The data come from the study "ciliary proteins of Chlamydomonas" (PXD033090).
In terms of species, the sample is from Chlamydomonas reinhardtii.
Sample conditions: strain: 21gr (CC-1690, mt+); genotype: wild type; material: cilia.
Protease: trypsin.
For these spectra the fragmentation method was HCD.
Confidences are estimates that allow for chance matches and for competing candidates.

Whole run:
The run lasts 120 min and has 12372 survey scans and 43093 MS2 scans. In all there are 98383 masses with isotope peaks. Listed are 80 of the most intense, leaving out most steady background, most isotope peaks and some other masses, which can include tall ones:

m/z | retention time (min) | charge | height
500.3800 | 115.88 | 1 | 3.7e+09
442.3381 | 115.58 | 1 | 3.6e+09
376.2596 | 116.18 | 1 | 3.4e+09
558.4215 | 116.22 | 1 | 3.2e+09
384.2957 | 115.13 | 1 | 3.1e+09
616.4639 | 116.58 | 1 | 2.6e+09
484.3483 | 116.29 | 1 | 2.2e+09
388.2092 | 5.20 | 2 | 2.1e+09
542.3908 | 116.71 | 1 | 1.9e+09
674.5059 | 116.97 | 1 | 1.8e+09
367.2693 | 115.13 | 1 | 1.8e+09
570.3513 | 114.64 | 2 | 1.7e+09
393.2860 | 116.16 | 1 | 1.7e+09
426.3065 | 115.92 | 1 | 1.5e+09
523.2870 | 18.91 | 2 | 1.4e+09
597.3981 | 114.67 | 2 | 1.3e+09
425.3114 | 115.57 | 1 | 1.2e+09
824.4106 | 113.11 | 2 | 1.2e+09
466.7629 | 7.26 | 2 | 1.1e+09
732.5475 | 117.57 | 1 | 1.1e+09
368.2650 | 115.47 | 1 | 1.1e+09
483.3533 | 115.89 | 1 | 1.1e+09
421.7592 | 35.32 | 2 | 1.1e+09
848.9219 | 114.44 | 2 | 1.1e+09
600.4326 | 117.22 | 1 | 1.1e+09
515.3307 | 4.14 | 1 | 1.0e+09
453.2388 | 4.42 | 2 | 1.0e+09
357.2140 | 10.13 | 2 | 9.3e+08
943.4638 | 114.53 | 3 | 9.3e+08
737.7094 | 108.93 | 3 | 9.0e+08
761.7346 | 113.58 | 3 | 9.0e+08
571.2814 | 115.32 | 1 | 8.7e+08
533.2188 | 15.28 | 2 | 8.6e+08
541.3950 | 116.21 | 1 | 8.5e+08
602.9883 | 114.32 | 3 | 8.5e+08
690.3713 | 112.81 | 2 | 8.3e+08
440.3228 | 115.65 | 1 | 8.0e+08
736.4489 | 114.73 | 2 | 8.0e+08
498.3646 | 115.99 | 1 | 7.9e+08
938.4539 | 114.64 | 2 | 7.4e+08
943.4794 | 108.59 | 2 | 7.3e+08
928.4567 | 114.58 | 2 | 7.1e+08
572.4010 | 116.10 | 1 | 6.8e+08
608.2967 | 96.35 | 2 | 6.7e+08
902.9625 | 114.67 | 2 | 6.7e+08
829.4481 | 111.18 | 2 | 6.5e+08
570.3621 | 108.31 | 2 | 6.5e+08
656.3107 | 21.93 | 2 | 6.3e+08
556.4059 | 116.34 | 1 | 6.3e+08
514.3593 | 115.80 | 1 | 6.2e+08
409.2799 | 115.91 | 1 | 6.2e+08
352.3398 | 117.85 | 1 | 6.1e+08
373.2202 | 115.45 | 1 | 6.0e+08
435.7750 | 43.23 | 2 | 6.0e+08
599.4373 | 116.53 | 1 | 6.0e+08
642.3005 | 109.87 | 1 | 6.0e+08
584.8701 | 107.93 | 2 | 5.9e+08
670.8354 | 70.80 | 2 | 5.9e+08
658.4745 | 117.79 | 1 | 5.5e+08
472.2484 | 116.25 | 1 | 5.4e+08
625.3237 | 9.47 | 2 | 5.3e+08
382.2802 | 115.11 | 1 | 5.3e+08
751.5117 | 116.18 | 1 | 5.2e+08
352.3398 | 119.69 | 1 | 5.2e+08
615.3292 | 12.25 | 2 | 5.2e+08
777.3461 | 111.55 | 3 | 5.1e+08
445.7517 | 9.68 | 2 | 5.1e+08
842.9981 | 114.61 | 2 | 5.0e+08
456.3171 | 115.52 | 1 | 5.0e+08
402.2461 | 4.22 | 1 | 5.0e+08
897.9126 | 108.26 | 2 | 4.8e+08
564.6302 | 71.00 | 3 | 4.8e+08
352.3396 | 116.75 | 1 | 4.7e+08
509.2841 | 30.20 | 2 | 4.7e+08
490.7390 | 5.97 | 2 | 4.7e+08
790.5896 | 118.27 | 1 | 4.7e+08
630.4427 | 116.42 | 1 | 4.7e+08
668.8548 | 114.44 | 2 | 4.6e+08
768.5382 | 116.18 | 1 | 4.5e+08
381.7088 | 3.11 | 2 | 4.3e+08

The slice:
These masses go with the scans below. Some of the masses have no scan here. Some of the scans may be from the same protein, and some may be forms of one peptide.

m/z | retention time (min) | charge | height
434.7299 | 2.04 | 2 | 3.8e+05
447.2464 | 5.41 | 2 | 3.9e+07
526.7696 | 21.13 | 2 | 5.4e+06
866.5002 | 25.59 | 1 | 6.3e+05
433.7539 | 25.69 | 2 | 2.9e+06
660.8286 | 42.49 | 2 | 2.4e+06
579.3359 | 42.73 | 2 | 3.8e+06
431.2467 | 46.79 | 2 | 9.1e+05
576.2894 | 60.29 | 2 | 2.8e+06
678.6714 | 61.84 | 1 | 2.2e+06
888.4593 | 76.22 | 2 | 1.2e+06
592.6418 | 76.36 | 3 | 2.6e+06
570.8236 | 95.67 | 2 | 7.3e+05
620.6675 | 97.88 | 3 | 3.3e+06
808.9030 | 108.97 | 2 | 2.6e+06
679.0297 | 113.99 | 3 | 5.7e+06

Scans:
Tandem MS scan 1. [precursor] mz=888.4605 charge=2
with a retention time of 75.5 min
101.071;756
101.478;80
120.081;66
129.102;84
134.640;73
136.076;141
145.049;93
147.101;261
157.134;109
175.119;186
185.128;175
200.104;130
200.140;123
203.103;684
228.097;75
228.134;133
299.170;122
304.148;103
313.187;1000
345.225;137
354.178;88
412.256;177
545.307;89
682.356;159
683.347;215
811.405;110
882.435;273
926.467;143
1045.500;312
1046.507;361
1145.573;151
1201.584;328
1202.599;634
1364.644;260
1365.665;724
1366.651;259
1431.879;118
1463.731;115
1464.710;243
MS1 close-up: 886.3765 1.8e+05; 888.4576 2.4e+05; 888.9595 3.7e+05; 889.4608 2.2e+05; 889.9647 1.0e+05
Peak labels:
m/z 101.071: immonium Q
m/z 136.076: immonium Y
m/z 157.134: a2
m/z 175.119: y1
m/z 185.128: b2
m/z 299.170: internal-AQV
m/z 313.187: b3
m/z 345.225: y3
m/z 412.256: b4
m/z 545.307: y5
m/z 682.356: y6
m/z 811.405: y7
m/z 882.435: y8
m/z 1045.500: y9
m/z 1046.507: y9+i
m/z 1201.584: y11
m/z 1364.644: y12
m/z 1463.731: y13
Proposed peptides: {"LAQVYGVYAEHAEAVR": "secure, 99%"}
Source protein: Dynein-1-alpha heavy chain, flagellar inner arm I1 complex (DHC1, Q9SMH3)

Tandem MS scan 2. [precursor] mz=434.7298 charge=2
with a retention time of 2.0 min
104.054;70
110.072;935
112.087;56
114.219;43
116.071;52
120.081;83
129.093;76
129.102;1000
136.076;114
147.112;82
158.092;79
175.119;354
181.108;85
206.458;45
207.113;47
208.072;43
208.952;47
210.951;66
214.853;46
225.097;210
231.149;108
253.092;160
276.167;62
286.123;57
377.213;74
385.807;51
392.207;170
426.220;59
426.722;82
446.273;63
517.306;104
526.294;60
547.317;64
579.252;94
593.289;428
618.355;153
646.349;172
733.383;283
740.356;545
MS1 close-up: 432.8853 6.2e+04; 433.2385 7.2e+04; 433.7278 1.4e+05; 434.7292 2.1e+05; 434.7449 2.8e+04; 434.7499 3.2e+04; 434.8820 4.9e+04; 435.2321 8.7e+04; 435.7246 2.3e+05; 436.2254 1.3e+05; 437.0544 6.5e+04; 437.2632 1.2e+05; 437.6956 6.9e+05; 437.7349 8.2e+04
Peak labels:
m/z 112.087: immonium R-NH3
m/z 120.081: immonium F
m/z 158.092: y1-NH3
m/z 175.119: y1
m/z 276.167: b2
m/z 377.213: y3
m/z 426.220: prec-NH3²⁺
m/z 593.289: b5
m/z 740.356: y6
Proposed peptides: {"KFSETTR": "secure, 99%"}
Source protein: Dynein-1-alpha heavy chain, flagellar inner arm I1 complex (DHC1, Q9SMH3)

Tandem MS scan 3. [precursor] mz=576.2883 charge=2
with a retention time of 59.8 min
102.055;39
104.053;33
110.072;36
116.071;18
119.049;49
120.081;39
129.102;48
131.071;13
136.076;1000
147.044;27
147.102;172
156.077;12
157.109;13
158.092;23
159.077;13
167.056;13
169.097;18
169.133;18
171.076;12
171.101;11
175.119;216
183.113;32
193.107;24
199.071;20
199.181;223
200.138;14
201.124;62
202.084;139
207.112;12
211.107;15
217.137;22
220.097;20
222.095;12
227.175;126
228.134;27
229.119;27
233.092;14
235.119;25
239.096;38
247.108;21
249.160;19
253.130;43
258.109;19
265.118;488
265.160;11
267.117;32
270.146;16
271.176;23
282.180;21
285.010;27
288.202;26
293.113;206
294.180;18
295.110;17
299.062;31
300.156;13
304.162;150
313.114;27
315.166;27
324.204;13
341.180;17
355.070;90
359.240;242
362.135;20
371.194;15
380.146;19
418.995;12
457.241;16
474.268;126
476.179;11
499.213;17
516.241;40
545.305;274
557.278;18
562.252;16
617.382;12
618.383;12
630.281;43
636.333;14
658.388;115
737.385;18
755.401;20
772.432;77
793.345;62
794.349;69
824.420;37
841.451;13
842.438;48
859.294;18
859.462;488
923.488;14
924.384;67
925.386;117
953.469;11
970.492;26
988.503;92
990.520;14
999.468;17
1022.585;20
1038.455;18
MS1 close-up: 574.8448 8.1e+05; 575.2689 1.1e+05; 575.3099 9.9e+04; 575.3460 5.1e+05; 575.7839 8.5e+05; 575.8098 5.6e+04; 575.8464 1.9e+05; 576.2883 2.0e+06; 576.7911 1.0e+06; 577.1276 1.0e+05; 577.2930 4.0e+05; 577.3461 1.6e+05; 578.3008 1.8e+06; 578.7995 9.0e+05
Peak labels:
m/z 102.055: immonium E
m/z 136.076: immonium Y
m/z 157.109: y1-H2O
m/z 158.092: y1-NH3
m/z 175.119: y1
m/z 200.138: internal-NL-CO
m/z 202.084: internal-SN
m/z 228.134: internal-NL
m/z 258.109: internal-ADA
m/z 265.118: a2
m/z 271.176: y2-NH3
m/z 288.202: y2
m/z 293.113: b2
m/z 300.156: internal-LAD
m/z 315.166: internal-SNL
m/z 359.240: y3
m/z 362.135: b3-H2O
m/z 371.194: internal-LADA
m/z 380.146: b3
m/z 457.241: y4-NH3
m/z 474.268: y4
m/z 476.179: b4-H2O
m/z 545.305: y5
m/z 658.388: y6
m/z 755.401: y7-NH3
m/z 772.432: y7
m/z 841.451: y8-H2O
m/z 842.438: y8-NH3
m/z 859.462: y8
m/z 970.492: y9-H2O
m/z 988.503: y9
Proposed peptides: {"YESNLADALR": "secure, 99%"}
Source protein: Dynein-1-alpha heavy chain, flagellar inner arm I1 complex (DHC1, Q9SMH3)

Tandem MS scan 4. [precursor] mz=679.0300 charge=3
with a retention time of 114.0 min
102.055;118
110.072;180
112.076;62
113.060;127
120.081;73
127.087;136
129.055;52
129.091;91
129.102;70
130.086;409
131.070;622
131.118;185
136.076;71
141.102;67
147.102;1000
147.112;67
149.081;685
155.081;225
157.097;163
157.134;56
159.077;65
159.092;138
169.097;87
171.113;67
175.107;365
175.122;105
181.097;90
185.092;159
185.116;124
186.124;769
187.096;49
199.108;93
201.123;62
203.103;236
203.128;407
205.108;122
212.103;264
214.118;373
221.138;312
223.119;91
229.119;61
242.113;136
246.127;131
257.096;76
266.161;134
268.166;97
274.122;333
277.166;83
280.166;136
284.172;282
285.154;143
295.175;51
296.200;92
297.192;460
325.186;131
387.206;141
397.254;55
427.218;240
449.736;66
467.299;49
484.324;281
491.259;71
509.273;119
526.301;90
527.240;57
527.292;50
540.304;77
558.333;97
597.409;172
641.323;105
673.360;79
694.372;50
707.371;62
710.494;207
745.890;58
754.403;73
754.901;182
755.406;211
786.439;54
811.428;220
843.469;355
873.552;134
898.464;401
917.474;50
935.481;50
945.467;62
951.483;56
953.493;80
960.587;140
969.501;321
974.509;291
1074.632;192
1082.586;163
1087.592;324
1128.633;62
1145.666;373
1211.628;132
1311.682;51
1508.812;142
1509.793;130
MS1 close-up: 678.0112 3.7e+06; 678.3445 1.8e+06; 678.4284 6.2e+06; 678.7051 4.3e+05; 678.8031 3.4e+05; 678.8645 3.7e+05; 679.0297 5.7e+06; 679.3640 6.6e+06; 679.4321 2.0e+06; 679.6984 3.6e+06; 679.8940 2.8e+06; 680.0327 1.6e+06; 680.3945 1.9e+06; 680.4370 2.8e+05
Peak labels:
m/z 102.055: immonium E
m/z 110.072: immonium H
m/z 129.102: y1-H2O
m/z 130.086: y1-NH3
m/z 147.112: y1
m/z 175.107: a2
m/z 185.092: b2-H2O
m/z 203.103: b2
m/z 212.103: internal-GPG
m/z 242.113: b3-H2O
m/z 266.161: y2-H2O
m/z 268.166: internal-PGL
m/z 284.172: y2
m/z 325.186: internal-GPGL
m/z 397.254: y3
m/z 427.218: internal-PTVE
m/z 449.736: y8²⁺
m/z 509.273: b6-H2O
m/z 526.301: y4
m/z 540.304: internal-PTVEL
m/z 641.323: y5
m/z 673.360: prec-NH3³⁺
m/z 707.371: b8-H2O
m/z 745.890: y14-H2O²⁺
m/z 754.403: y6
m/z 754.901: y14²⁺
m/z 755.406: y14²⁺+i
m/z 811.428: y7
m/z 898.464: y8
m/z 935.481: b10-H2O
m/z 951.483: y9-H2O
m/z 953.493: b10
m/z 969.501: y9
m/z 1082.586: y10
m/z 1211.628: y11
m/z 1508.812: y14
m/z 1509.793: b16
Proposed peptides: {"TTGPGLPTVELASGLDELHK": "secure, 99%"}
Source protein: Dynein-1-alpha heavy chain, flagellar inner arm I1 complex (DHC1, Q9SMH3)

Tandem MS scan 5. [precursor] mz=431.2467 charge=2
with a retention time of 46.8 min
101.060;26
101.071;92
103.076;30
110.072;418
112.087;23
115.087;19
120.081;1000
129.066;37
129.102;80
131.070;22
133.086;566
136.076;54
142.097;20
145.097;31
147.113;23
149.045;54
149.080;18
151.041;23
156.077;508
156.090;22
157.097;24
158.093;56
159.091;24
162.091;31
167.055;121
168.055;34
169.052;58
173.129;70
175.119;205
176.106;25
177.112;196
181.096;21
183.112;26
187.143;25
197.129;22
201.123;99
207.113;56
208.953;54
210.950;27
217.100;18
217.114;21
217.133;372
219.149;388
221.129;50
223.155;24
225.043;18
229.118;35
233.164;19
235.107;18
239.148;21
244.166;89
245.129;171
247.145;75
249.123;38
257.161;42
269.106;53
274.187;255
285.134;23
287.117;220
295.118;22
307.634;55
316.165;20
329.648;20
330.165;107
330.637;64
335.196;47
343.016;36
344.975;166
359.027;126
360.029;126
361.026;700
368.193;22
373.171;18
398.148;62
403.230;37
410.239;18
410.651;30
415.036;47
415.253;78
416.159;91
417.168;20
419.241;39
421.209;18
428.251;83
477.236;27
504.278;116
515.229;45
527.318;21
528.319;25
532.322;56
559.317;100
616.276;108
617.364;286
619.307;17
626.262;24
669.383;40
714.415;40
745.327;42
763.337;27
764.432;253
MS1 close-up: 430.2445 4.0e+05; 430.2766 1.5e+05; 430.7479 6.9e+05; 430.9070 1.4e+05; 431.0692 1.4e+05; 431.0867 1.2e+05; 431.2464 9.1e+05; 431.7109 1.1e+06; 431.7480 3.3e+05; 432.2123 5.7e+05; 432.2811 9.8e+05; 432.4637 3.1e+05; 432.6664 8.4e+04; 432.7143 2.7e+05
Peak labels:
m/z 112.087: immonium R-NH3
m/z 120.081: immonium F
m/z 158.093: y1-NH3
m/z 175.119: y1
m/z 217.133: a2
m/z 245.129: b2
m/z 257.161: y2-NH3
m/z 274.187: y2
m/z 330.165: internal-TEV
m/z 403.230: y3
m/z 504.278: y4
m/z 617.364: y5
m/z 764.432: y6
Proposed peptides: {"PFLTEVR": "secure, 99%"}
Source protein: Dynein-1-alpha heavy chain, flagellar inner arm I1 complex (DHC1, Q9SMH3)

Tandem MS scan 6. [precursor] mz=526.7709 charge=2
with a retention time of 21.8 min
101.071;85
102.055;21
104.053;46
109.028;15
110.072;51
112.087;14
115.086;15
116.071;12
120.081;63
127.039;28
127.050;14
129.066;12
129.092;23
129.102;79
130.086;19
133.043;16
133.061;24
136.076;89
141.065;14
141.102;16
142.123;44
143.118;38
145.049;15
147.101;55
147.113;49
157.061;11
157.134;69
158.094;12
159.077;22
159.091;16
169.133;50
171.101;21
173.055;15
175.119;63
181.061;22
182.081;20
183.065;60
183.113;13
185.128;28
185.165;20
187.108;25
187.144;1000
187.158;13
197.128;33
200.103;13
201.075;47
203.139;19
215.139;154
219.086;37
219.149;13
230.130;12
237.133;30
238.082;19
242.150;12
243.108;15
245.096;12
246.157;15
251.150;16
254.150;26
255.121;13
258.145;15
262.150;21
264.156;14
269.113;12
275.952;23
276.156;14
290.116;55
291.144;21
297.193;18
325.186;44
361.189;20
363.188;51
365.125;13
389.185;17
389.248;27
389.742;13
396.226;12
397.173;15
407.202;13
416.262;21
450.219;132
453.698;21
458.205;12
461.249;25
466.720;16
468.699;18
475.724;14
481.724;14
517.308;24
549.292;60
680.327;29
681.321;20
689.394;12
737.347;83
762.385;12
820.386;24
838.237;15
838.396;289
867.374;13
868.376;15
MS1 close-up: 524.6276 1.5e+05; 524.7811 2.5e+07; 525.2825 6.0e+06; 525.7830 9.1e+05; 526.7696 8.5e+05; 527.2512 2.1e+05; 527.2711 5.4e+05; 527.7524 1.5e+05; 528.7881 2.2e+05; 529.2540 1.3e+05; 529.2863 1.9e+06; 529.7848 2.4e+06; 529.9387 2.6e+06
Peak labels:
m/z 102.055: immonium E
m/z 104.053: immonium M
m/z 129.102: y1-H2O
m/z 130.086: y1-NH3
m/z 141.065: internal-TG-H2O
m/z 147.113: y1
m/z 159.077: internal-TG
m/z 187.108: internal-VS
m/z 187.144: a2
m/z 197.128: b2-H2O
m/z 215.139: b2
m/z 258.145: y2-H2O
m/z 276.156: y2
m/z 290.116: internal-TGM
m/z 363.188: y3
m/z 389.185: internal-TGMV
m/z 450.219: y4
m/z 549.292: y5
m/z 680.327: y6
m/z 737.347: y7
m/z 820.386: y8-H2O
m/z 838.396: y8
Proposed peptides: {"TITGMVSSEK": "secure, 99%"}
Source protein: Dynein-1-alpha heavy chain, flagellar inner arm I1 complex (DHC1, Q9SMH3)

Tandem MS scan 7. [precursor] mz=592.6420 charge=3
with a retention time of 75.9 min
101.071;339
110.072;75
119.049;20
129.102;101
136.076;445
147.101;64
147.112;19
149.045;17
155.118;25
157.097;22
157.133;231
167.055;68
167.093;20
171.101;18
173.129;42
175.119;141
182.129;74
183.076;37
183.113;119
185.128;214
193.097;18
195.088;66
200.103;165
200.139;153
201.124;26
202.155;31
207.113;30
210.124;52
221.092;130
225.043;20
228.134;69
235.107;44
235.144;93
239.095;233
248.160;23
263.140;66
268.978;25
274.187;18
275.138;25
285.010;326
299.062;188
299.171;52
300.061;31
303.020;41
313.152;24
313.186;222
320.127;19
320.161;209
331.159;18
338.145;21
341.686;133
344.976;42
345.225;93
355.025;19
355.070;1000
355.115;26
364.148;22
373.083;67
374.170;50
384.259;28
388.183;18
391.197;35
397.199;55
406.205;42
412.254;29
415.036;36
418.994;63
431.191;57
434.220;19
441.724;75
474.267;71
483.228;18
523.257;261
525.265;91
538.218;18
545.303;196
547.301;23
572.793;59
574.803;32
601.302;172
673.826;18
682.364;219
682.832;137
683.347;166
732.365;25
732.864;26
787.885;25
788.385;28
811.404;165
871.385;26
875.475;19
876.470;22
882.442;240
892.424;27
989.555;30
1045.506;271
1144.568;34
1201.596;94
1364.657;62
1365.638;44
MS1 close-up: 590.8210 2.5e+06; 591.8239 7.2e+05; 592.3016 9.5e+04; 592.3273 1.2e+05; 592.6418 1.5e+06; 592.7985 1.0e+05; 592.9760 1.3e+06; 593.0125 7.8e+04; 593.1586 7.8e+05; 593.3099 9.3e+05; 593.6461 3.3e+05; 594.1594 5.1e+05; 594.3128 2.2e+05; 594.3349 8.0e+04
The same neutral mass as scan 1, at another charge and at about the same time. Shared peaks include that scan's y3, y5, y6, y7, y8, y9, y11 and y12.
Peak labels:
m/z 101.071: immonium Q
m/z 110.072: immonium H
m/z 129.102: internal-GV-CO
m/z 136.076: immonium Y
m/z 157.097: internal-GV
m/z 157.133: a2
m/z 175.119: y1
m/z 185.128: b2
m/z 193.097: internal-YG-CO
m/z 200.103: internal-AQ
m/z 200.139: internal-QV-CO
m/z 207.113: internal-YA-CO
m/z 221.092: internal-YG
m/z 228.134: internal-QV
m/z 235.107: internal-YA
m/z 235.144: internal-VY-CO
m/z 263.140: internal-VY
m/z 274.187: y2
m/z 299.171: internal-AQV
m/z 313.186: b3
m/z 320.161: internal-VYG
m/z 338.145: internal-AEH
m/z 341.686: y6²⁺
m/z 345.225: y3
m/z 364.148: internal-YAE
m/z 384.259: a4
m/z 391.197: internal-QVY
m/z 397.199: y7-H2O²⁺
m/z 406.205: y7²⁺
m/z 412.254: b4
m/z 441.724: y8²⁺
m/z 474.267: y4
m/z 523.257: y9²⁺
m/z 545.303: y5
m/z 572.793: y10²⁺
m/z 601.302: y11²⁺
m/z 673.826: y12-H2O²⁺
m/z 682.364: y6
m/z 682.832: y12²⁺
m/z 732.365: y13²⁺
m/z 732.864: y13²⁺+i
m/z 787.885: y14-NH3²⁺
m/z 788.385: y14-NH3²⁺+i
m/z 811.404: y7
m/z 882.442: y8
m/z 1045.506: y9
m/z 1144.568: y10
m/z 1201.596: y11
m/z 1364.657: y12
Proposed peptides: {"LAQVYGVYAEHAEAVR": "secure, 99%"}
Source protein: Dynein-1-alpha heavy chain, flagellar inner arm I1 complex (DHC1, Q9SMH3)

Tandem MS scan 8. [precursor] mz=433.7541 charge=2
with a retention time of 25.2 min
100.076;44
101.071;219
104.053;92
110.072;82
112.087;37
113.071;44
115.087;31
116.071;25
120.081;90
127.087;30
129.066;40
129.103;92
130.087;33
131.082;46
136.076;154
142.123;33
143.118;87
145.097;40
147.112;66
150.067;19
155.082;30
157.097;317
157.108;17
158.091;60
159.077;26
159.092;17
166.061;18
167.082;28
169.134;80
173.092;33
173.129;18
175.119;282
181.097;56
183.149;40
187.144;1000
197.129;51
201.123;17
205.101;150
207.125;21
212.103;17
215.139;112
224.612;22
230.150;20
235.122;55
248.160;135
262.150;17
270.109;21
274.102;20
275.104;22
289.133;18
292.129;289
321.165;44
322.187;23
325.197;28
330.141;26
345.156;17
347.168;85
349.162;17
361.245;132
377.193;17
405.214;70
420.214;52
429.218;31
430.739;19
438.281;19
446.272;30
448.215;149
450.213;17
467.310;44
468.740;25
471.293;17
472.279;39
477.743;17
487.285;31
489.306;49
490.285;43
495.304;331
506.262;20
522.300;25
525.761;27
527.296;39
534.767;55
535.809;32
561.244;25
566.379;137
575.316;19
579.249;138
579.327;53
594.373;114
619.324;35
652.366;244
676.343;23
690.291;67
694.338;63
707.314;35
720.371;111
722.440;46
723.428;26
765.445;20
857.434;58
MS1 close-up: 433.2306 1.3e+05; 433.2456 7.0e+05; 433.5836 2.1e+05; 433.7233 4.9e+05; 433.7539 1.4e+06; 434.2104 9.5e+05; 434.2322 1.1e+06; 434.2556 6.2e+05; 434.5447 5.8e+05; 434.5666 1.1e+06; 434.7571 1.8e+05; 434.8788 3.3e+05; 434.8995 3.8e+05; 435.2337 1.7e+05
Peak labels:
m/z 101.071: immonium Q
m/z 129.103: y1-H2O
m/z 130.087: y1-NH3
m/z 136.076: immonium Y
m/z 147.112: y1
m/z 187.144: a2
m/z 197.129: b2-H2O
m/z 215.139: b2
m/z 230.150: y2-H2O
m/z 248.160: y2
m/z 361.245: y3
m/z 405.214: internal-LYQ
m/z 471.293: y4-H2O
m/z 472.279: y4-NH3
m/z 489.306: y4
m/z 506.262: b4
m/z 652.366: y5
m/z 765.445: y6
Proposed peptides: {"TLYQITK": "probable, 95%"}
Source protein: Dynein-1-alpha heavy chain, flagellar inner arm I1 complex (DHC1, Q9SMH3)

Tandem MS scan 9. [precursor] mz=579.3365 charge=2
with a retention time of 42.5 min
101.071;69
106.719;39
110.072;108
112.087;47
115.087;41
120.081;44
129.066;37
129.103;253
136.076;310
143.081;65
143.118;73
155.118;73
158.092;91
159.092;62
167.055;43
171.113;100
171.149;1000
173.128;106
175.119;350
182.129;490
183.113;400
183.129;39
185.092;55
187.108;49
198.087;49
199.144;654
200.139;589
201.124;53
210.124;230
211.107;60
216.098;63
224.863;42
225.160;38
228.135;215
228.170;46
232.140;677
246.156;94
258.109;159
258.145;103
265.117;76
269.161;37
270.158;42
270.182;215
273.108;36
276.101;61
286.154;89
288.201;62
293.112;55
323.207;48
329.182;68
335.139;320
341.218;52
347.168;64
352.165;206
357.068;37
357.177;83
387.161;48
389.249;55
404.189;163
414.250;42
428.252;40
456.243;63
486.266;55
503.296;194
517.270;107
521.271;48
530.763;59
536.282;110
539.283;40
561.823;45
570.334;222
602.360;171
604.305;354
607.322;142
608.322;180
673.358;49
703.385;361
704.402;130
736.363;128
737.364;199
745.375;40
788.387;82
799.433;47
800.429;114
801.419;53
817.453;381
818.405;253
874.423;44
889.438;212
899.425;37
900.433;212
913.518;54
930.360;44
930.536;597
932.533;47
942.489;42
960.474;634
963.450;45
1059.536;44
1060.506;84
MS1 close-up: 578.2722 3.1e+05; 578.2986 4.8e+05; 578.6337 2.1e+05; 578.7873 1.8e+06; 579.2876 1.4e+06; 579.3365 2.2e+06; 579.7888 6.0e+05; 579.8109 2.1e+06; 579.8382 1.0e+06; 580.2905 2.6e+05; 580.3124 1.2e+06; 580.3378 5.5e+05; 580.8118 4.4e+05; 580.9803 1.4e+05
Peak labels:
m/z 101.071: a1
m/z 112.087: immonium R-NH3
m/z 158.092: y1-NH3
m/z 175.119: y1
m/z 200.139: a2
m/z 210.124: b2-H2O
m/z 211.107: b2-NH3
m/z 228.135: b2
m/z 288.201: y2
m/z 323.207: b3-H2O
m/z 329.182: internal-LNT
m/z 341.218: b3
m/z 389.249: y3
m/z 428.252: internal-VLNT
m/z 486.266: y4-NH3
m/z 503.296: y4
m/z 539.283: b5-NH3
m/z 570.334: prec-H2O²⁺
m/z 602.360: y5
m/z 799.433: y7-H2O
m/z 800.429: y7-NH3
m/z 817.453: y7
m/z 913.518: y8-NH3
m/z 930.536: y8
Proposed peptides: {"QVLNTVNTIR": "secure, 99%"}
Source protein: Dynein-1-alpha heavy chain, flagellar inner arm I1 complex (DHC1, Q9SMH3)
Looks chimeric with: SGLYEAPTYR/2 at m/z 578.79, with b3 258.145, y4 536.282, y5 607.322, y6 736.363, y7 899.425

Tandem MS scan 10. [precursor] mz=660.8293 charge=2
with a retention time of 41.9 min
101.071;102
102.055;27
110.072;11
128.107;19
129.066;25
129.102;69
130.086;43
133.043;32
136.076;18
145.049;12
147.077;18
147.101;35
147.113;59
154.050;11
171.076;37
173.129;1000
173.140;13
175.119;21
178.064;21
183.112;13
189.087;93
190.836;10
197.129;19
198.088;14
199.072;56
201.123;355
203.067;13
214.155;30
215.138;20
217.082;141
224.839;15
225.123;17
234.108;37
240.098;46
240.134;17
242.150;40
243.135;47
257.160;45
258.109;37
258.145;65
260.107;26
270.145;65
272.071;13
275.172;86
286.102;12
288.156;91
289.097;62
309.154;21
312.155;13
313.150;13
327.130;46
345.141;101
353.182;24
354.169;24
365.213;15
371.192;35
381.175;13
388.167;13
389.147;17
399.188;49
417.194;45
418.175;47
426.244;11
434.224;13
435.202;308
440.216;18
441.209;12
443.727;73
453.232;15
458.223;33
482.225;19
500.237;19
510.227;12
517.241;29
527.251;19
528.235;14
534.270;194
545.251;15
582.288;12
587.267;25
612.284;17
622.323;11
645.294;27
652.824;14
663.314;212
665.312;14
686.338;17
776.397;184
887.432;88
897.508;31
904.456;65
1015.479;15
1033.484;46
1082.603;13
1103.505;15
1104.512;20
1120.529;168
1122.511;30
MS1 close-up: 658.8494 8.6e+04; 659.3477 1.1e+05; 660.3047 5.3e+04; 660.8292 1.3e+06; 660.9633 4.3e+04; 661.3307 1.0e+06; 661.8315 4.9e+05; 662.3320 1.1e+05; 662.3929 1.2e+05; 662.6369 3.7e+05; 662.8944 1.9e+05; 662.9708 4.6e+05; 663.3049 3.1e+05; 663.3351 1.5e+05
Peak labels:
m/z 101.071: immonium Q
m/z 102.055: immonium E
m/z 129.102: y1-H2O
m/z 130.086: y1-NH3
m/z 133.043: immonium C(cam)
m/z 147.113: y1
m/z 173.129: a2
m/z 183.112: b2-H2O
m/z 189.087: internal-SE-CO
m/z 199.072: internal-SE-H2O
m/z 201.123: b2
m/z 214.155: internal-QL-CO
m/z 215.138: internal-LE-CO
m/z 217.082: internal-SE
m/z 225.123: internal-LE-H2O
m/z 240.098: internal-EQ-H2O
m/z 242.150: internal-QL
m/z 243.135: internal-LE
m/z 257.160: y2-H2O
m/z 258.109: internal-EQ
m/z 258.145: y2-NH3
m/z 260.107: internal-VC[+57.0215]
m/z 270.145: b3-H2O
m/z 275.172: y2
m/z 288.156: b3
m/z 289.097: internal-C[+57.0215]Q
m/z 327.130: internal-SEQ-H2O
m/z 345.141: internal-SEQ
m/z 353.182: internal-EQL-H2O
m/z 371.192: internal-EQL
m/z 388.167: internal-VC[+57.0215]Q
m/z 389.147: internal-EVC[+57.0215]
m/z 399.188: b4-H2O
m/z 417.194: b4
m/z 418.175: y3-NH3
m/z 435.202: y3
m/z 443.727: y7-H2O²⁺
m/z 458.223: internal-LSEQ
m/z 500.237: internal-EQLE
m/z 517.241: y4-NH3
m/z 527.251: b5-H2O
m/z 528.235: b5-NH3
m/z 534.270: y4
m/z 545.251: b5
m/z 663.314: y5
m/z 776.397: y6
m/z 887.432: y7-NH3
m/z 904.456: y7
m/z 1015.479: y8-H2O
m/z 1103.505: y9-NH3
m/z 1104.512: y9-NH3+i
m/z 1120.529: y9
Proposed peptides: {"SLSEQLEVC[+57.0215]QK": "secure, 99%"}
Source protein: Dynein-1-alpha heavy chain, flagellar inner arm I1 complex (DHC1, Q9SMH3)

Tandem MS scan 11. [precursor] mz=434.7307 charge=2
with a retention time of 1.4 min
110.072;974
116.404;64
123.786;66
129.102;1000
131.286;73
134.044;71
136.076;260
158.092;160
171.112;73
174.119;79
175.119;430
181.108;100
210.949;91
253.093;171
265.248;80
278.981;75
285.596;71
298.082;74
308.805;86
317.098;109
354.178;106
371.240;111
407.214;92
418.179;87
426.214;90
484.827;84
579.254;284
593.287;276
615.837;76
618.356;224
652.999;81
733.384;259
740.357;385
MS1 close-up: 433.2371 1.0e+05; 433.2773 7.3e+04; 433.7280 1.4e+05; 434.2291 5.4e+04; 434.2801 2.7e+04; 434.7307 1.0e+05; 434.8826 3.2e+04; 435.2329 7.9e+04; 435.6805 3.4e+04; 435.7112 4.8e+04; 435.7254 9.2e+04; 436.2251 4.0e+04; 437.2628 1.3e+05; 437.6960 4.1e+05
The same precursor as scan 2. Shared peaks include that scan's b5, y1 and y6.
Peak labels:
m/z 158.092: y1-NH3
m/z 175.119: y1
m/z 426.214: prec-NH3²⁺
m/z 593.287: b5
m/z 740.357: y6
Proposed peptides: {"KFSETTR": "probable, 90%"}
Source protein: Dynein-1-alpha heavy chain, flagellar inner arm I1 complex (DHC1, Q9SMH3)

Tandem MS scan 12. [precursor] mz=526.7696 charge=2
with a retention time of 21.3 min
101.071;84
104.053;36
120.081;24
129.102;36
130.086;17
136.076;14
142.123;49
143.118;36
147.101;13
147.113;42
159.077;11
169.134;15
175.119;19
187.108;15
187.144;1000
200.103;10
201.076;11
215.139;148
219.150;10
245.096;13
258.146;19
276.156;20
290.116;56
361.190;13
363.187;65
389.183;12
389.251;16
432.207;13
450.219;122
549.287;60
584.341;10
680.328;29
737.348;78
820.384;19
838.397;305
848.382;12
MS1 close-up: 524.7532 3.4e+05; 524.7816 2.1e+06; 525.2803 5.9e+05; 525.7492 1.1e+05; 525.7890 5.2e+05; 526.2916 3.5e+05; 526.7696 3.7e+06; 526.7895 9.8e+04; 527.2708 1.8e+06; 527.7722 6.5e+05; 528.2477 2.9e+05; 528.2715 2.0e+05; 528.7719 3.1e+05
Same precursor as scan 6. The peaks in common include scan 6's y1, y2, y3, y4, y5, y6, y7 and y8.
Peak labels:
m/z 104.053: immonium M
m/z 129.102: y1-H2O
m/z 130.086: y1-NH3
m/z 147.113: y1
m/z 159.077: internal-TG
m/z 187.108: internal-VS
m/z 187.144: a2
m/z 215.139: b2
m/z 258.146: y2-H2O
m/z 276.156: y2
m/z 290.116: internal-TGM
m/z 363.187: y3
m/z 389.183: internal-TGMV
m/z 432.207: y4-H2O
m/z 450.219: y4
m/z 549.287: y5
m/z 680.328: y6
m/z 737.348: y7
m/z 820.384: y8-H2O
m/z 838.397: y8
Proposed peptides: {"TITGMVSSEK": "secure, 99%"}
Source protein: Dynein-1-alpha heavy chain, flagellar inner arm I1 complex (DHC1, Q9SMH3)

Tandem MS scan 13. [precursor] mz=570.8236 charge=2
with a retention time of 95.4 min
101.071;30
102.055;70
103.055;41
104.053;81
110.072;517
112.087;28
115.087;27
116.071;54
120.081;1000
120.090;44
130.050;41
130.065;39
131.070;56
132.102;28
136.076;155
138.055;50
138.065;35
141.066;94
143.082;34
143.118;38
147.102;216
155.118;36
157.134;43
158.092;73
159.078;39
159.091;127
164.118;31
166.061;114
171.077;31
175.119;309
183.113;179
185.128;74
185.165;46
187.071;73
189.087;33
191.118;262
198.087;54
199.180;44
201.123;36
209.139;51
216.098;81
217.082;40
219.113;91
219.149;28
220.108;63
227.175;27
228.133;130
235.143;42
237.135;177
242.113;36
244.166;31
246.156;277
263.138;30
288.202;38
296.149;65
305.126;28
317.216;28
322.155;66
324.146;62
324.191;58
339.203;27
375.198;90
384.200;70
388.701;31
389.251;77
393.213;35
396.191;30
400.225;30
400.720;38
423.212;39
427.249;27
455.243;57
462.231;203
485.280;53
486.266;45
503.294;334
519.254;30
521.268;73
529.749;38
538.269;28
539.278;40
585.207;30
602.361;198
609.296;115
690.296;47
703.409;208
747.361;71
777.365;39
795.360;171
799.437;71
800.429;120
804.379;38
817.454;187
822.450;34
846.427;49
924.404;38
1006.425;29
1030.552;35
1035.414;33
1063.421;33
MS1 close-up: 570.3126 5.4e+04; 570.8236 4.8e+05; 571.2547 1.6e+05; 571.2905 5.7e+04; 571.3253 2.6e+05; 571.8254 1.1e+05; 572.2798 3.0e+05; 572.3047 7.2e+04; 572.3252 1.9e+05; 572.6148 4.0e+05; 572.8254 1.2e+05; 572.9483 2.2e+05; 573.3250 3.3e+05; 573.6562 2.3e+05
Relative to scan 9, the neutral mass is about 17.03 Da lighter. The peaks in common include scan 9's y1, y2, y3, y4, y5 and y7. Moved by the same mass: scan 9's b3 to 324.191.
Peak labels:
m/z 101.071: immonium Q
m/z 112.087: immonium R-NH3
m/z 158.092: y1-NH3
m/z 175.119: y1
m/z 183.113: a2
m/z 288.202: y2
m/z 324.191: b3
m/z 389.251: y3
m/z 400.225: y7-H2O²⁺
m/z 400.720: y7-NH3²⁺
m/z 485.280: y4-H2O
m/z 486.266: y4-NH3
m/z 503.294: y4
m/z 521.268: b5-H2O
m/z 539.278: b5
m/z 602.361: y5
m/z 703.409: y6
m/z 799.437: y7-H2O
m/z 800.429: y7-NH3
m/z 817.454: y7
Proposed peptides: {"[-17.0265]-QVLNTVNTIR": "secure, 99%"}
Source protein: Dynein-1-alpha heavy chain, flagellar inner arm I1 complex (DHC1, Q9SMH3)

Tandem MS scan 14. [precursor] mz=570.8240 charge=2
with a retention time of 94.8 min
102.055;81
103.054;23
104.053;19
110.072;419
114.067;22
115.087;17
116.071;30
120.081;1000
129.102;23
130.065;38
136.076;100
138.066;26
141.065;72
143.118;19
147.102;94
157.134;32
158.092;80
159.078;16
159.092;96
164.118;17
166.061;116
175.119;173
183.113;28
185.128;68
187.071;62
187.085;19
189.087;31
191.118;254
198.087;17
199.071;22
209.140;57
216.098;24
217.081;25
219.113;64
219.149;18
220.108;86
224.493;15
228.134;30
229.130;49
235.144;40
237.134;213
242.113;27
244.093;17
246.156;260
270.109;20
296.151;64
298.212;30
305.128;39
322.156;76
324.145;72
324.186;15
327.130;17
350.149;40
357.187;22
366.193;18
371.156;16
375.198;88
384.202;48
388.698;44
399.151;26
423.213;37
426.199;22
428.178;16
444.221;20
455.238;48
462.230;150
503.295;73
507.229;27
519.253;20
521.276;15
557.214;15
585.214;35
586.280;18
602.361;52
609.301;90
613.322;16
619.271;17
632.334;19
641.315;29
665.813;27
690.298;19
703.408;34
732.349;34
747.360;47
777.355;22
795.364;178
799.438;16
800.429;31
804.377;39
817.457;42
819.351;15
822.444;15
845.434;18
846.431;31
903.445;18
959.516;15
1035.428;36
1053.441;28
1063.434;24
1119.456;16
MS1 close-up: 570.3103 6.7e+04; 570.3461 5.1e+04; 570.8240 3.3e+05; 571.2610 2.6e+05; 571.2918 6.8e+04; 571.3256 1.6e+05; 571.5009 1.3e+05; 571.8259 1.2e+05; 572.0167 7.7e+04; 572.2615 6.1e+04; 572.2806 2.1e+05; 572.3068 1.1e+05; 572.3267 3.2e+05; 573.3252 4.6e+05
The same precursor as scan 13. Recurring here: that scan's b3, y1, y4, y5, y6 and y7.
Peak labels:
m/z 158.092: y1-NH3
m/z 175.119: y1
m/z 183.113: a2
m/z 324.186: b3
m/z 503.295: y4
m/z 521.276: b5-H2O
m/z 602.361: y5
m/z 703.408: y6
m/z 799.438: y7-H2O
m/z 800.429: y7-NH3
m/z 817.457: y7
Proposed peptides: {"[-17.0265]-QVLNTVNTIR": "probable, 90%"}
Source protein: Dynein-1-alpha heavy chain, flagellar inner arm I1 complex (DHC1, Q9SMH3)

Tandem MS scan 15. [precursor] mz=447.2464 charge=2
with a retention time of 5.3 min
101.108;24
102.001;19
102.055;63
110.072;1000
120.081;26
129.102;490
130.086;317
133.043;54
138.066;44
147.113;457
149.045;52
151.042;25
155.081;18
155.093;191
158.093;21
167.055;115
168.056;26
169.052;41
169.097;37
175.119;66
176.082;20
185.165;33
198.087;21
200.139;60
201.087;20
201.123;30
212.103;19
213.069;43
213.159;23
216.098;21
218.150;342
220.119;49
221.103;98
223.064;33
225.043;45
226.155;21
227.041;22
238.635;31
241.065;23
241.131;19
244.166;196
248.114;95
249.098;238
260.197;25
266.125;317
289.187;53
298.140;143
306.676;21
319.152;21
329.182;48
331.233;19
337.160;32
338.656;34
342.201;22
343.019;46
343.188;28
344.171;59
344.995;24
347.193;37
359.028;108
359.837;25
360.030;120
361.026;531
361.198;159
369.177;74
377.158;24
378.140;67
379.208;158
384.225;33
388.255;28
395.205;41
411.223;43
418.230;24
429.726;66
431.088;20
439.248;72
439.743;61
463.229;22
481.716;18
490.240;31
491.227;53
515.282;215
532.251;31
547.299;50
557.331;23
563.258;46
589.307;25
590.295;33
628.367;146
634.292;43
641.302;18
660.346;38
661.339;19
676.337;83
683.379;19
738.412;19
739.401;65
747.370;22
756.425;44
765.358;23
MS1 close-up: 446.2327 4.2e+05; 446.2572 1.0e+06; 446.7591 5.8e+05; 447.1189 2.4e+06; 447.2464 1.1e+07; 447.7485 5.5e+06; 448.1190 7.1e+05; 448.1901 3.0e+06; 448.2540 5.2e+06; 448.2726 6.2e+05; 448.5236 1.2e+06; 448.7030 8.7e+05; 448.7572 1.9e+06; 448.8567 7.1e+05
Peak labels:
m/z 101.108: immonium K
m/z 102.055: immonium E
m/z 110.072: immonium H
m/z 129.102: y1-H2O
m/z 130.086: y1-NH3
m/z 147.113: y1
m/z 169.097: internal-PA
m/z 200.139: y2-H2O
m/z 201.087: internal-AE
m/z 201.123: y2-NH3
m/z 218.150: y2
m/z 238.635: b4²⁺
m/z 248.114: b2-H2O
m/z 249.098: b2-NH3
m/z 266.125: b2
m/z 298.140: internal-PAE
m/z 329.182: y3-H2O
m/z 347.193: y3
m/z 361.198: b3-H2O
m/z 369.177: internal-PAEA
m/z 379.208: b3
m/z 411.223: internal-LPAE
m/z 418.230: y4
m/z 515.282: y5
m/z 547.299: b5
m/z 628.367: y6
m/z 676.337: b6
m/z 738.412: y7-H2O
m/z 739.401: y7-NH3
m/z 756.425: y7
Proposed peptides: {"HQLPAEAK": "secure, 99%"}
Source protein: Dynein-1-alpha heavy chain, flagellar inner arm I1 complex (DHC1, Q9SMH3)

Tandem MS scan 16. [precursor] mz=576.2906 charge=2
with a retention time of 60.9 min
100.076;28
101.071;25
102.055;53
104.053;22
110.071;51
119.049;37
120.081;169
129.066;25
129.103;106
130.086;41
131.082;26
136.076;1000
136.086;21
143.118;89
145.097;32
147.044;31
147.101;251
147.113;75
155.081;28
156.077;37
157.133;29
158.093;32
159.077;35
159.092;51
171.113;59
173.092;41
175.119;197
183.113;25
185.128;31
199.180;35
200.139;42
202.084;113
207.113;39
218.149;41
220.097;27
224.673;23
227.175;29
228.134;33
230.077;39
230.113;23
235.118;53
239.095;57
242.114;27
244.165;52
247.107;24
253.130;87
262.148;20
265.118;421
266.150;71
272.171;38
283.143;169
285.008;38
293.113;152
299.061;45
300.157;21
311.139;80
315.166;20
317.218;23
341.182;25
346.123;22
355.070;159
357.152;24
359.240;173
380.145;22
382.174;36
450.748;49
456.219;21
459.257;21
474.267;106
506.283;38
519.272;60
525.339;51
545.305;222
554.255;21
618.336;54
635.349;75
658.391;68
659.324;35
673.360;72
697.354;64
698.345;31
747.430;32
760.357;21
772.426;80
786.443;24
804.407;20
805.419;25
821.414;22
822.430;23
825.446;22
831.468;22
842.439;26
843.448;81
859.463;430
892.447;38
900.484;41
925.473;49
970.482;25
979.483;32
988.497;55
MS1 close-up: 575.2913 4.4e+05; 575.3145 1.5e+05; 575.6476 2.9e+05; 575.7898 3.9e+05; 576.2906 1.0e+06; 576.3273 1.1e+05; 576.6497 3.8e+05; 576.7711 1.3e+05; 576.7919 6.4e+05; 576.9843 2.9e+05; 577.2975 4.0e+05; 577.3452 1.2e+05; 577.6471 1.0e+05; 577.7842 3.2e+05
Same precursor as scan 3. Shared peaks include scan 3's y1, y3, y4, y5, y6, y7, y8 and y9.
Peak labels:
m/z 102.055: immonium E
m/z 136.076: immonium Y
m/z 157.133: internal-LA-CO
m/z 158.093: y1-NH3
m/z 175.119: y1
m/z 185.128: internal-LA
m/z 200.139: internal-NL-CO
m/z 202.084: internal-SN
m/z 228.134: internal-NL
m/z 265.118: a2
m/z 293.113: b2
m/z 300.157: internal-LAD
m/z 315.166: internal-SNL
m/z 359.240: y3
m/z 380.145: b3
m/z 474.267: y4
m/z 545.305: y5
m/z 658.391: y6
m/z 772.426: y7
m/z 842.439: y8-NH3
m/z 859.463: y8
m/z 988.497: y9
Proposed peptides: {"YESNLADALR": "secure, 99%"}
Source protein: Dynein-1-alpha heavy chain, flagellar inner arm I1 complex (DHC1, Q9SMH3)

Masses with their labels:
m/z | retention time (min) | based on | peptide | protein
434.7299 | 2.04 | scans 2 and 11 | KFSETTR | DHC1
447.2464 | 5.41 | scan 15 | HQLPAEAK | DHC1
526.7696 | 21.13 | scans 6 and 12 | TITGMVSSEK | DHC1
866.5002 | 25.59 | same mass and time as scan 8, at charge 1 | TLYQITK | DHC1
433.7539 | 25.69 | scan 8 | TLYQITK | DHC1
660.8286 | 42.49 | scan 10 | SLSEQLEVC[+57.0215]QK | DHC1
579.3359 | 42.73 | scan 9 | QVLNTVNTIR | DHC1
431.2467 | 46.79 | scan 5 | PFLTEVR | DHC1
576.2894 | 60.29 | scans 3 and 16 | YESNLADALR | DHC1
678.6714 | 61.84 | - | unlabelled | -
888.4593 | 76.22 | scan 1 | LAQVYGVYAEHAEAVR | DHC1
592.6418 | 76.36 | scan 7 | LAQVYGVYAEHAEAVR | DHC1
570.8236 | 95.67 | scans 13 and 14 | [-17.0265]-QVLNTVNTIR | DHC1
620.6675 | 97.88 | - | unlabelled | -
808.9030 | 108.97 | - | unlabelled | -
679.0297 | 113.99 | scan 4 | TTGPGLPTVELASGLDELHK | DHC1

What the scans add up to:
- Scans 1, 2, 3, 4, 5, 6, 7, 8, 9, 10, 11, 12, 13, 14, 15 and 16: 10 peptides of Dynein-1-alpha heavy chain, flagellar inner arm I1 complex (DHC1, Q9SMH3). These scans cover residues 1231-1240, 1307-1313, 1332-1361, 1393-1408, 1584-1590, 1628-1635, 1672-1682, 1740-1749 and 1778-1784 of its 4625 residues.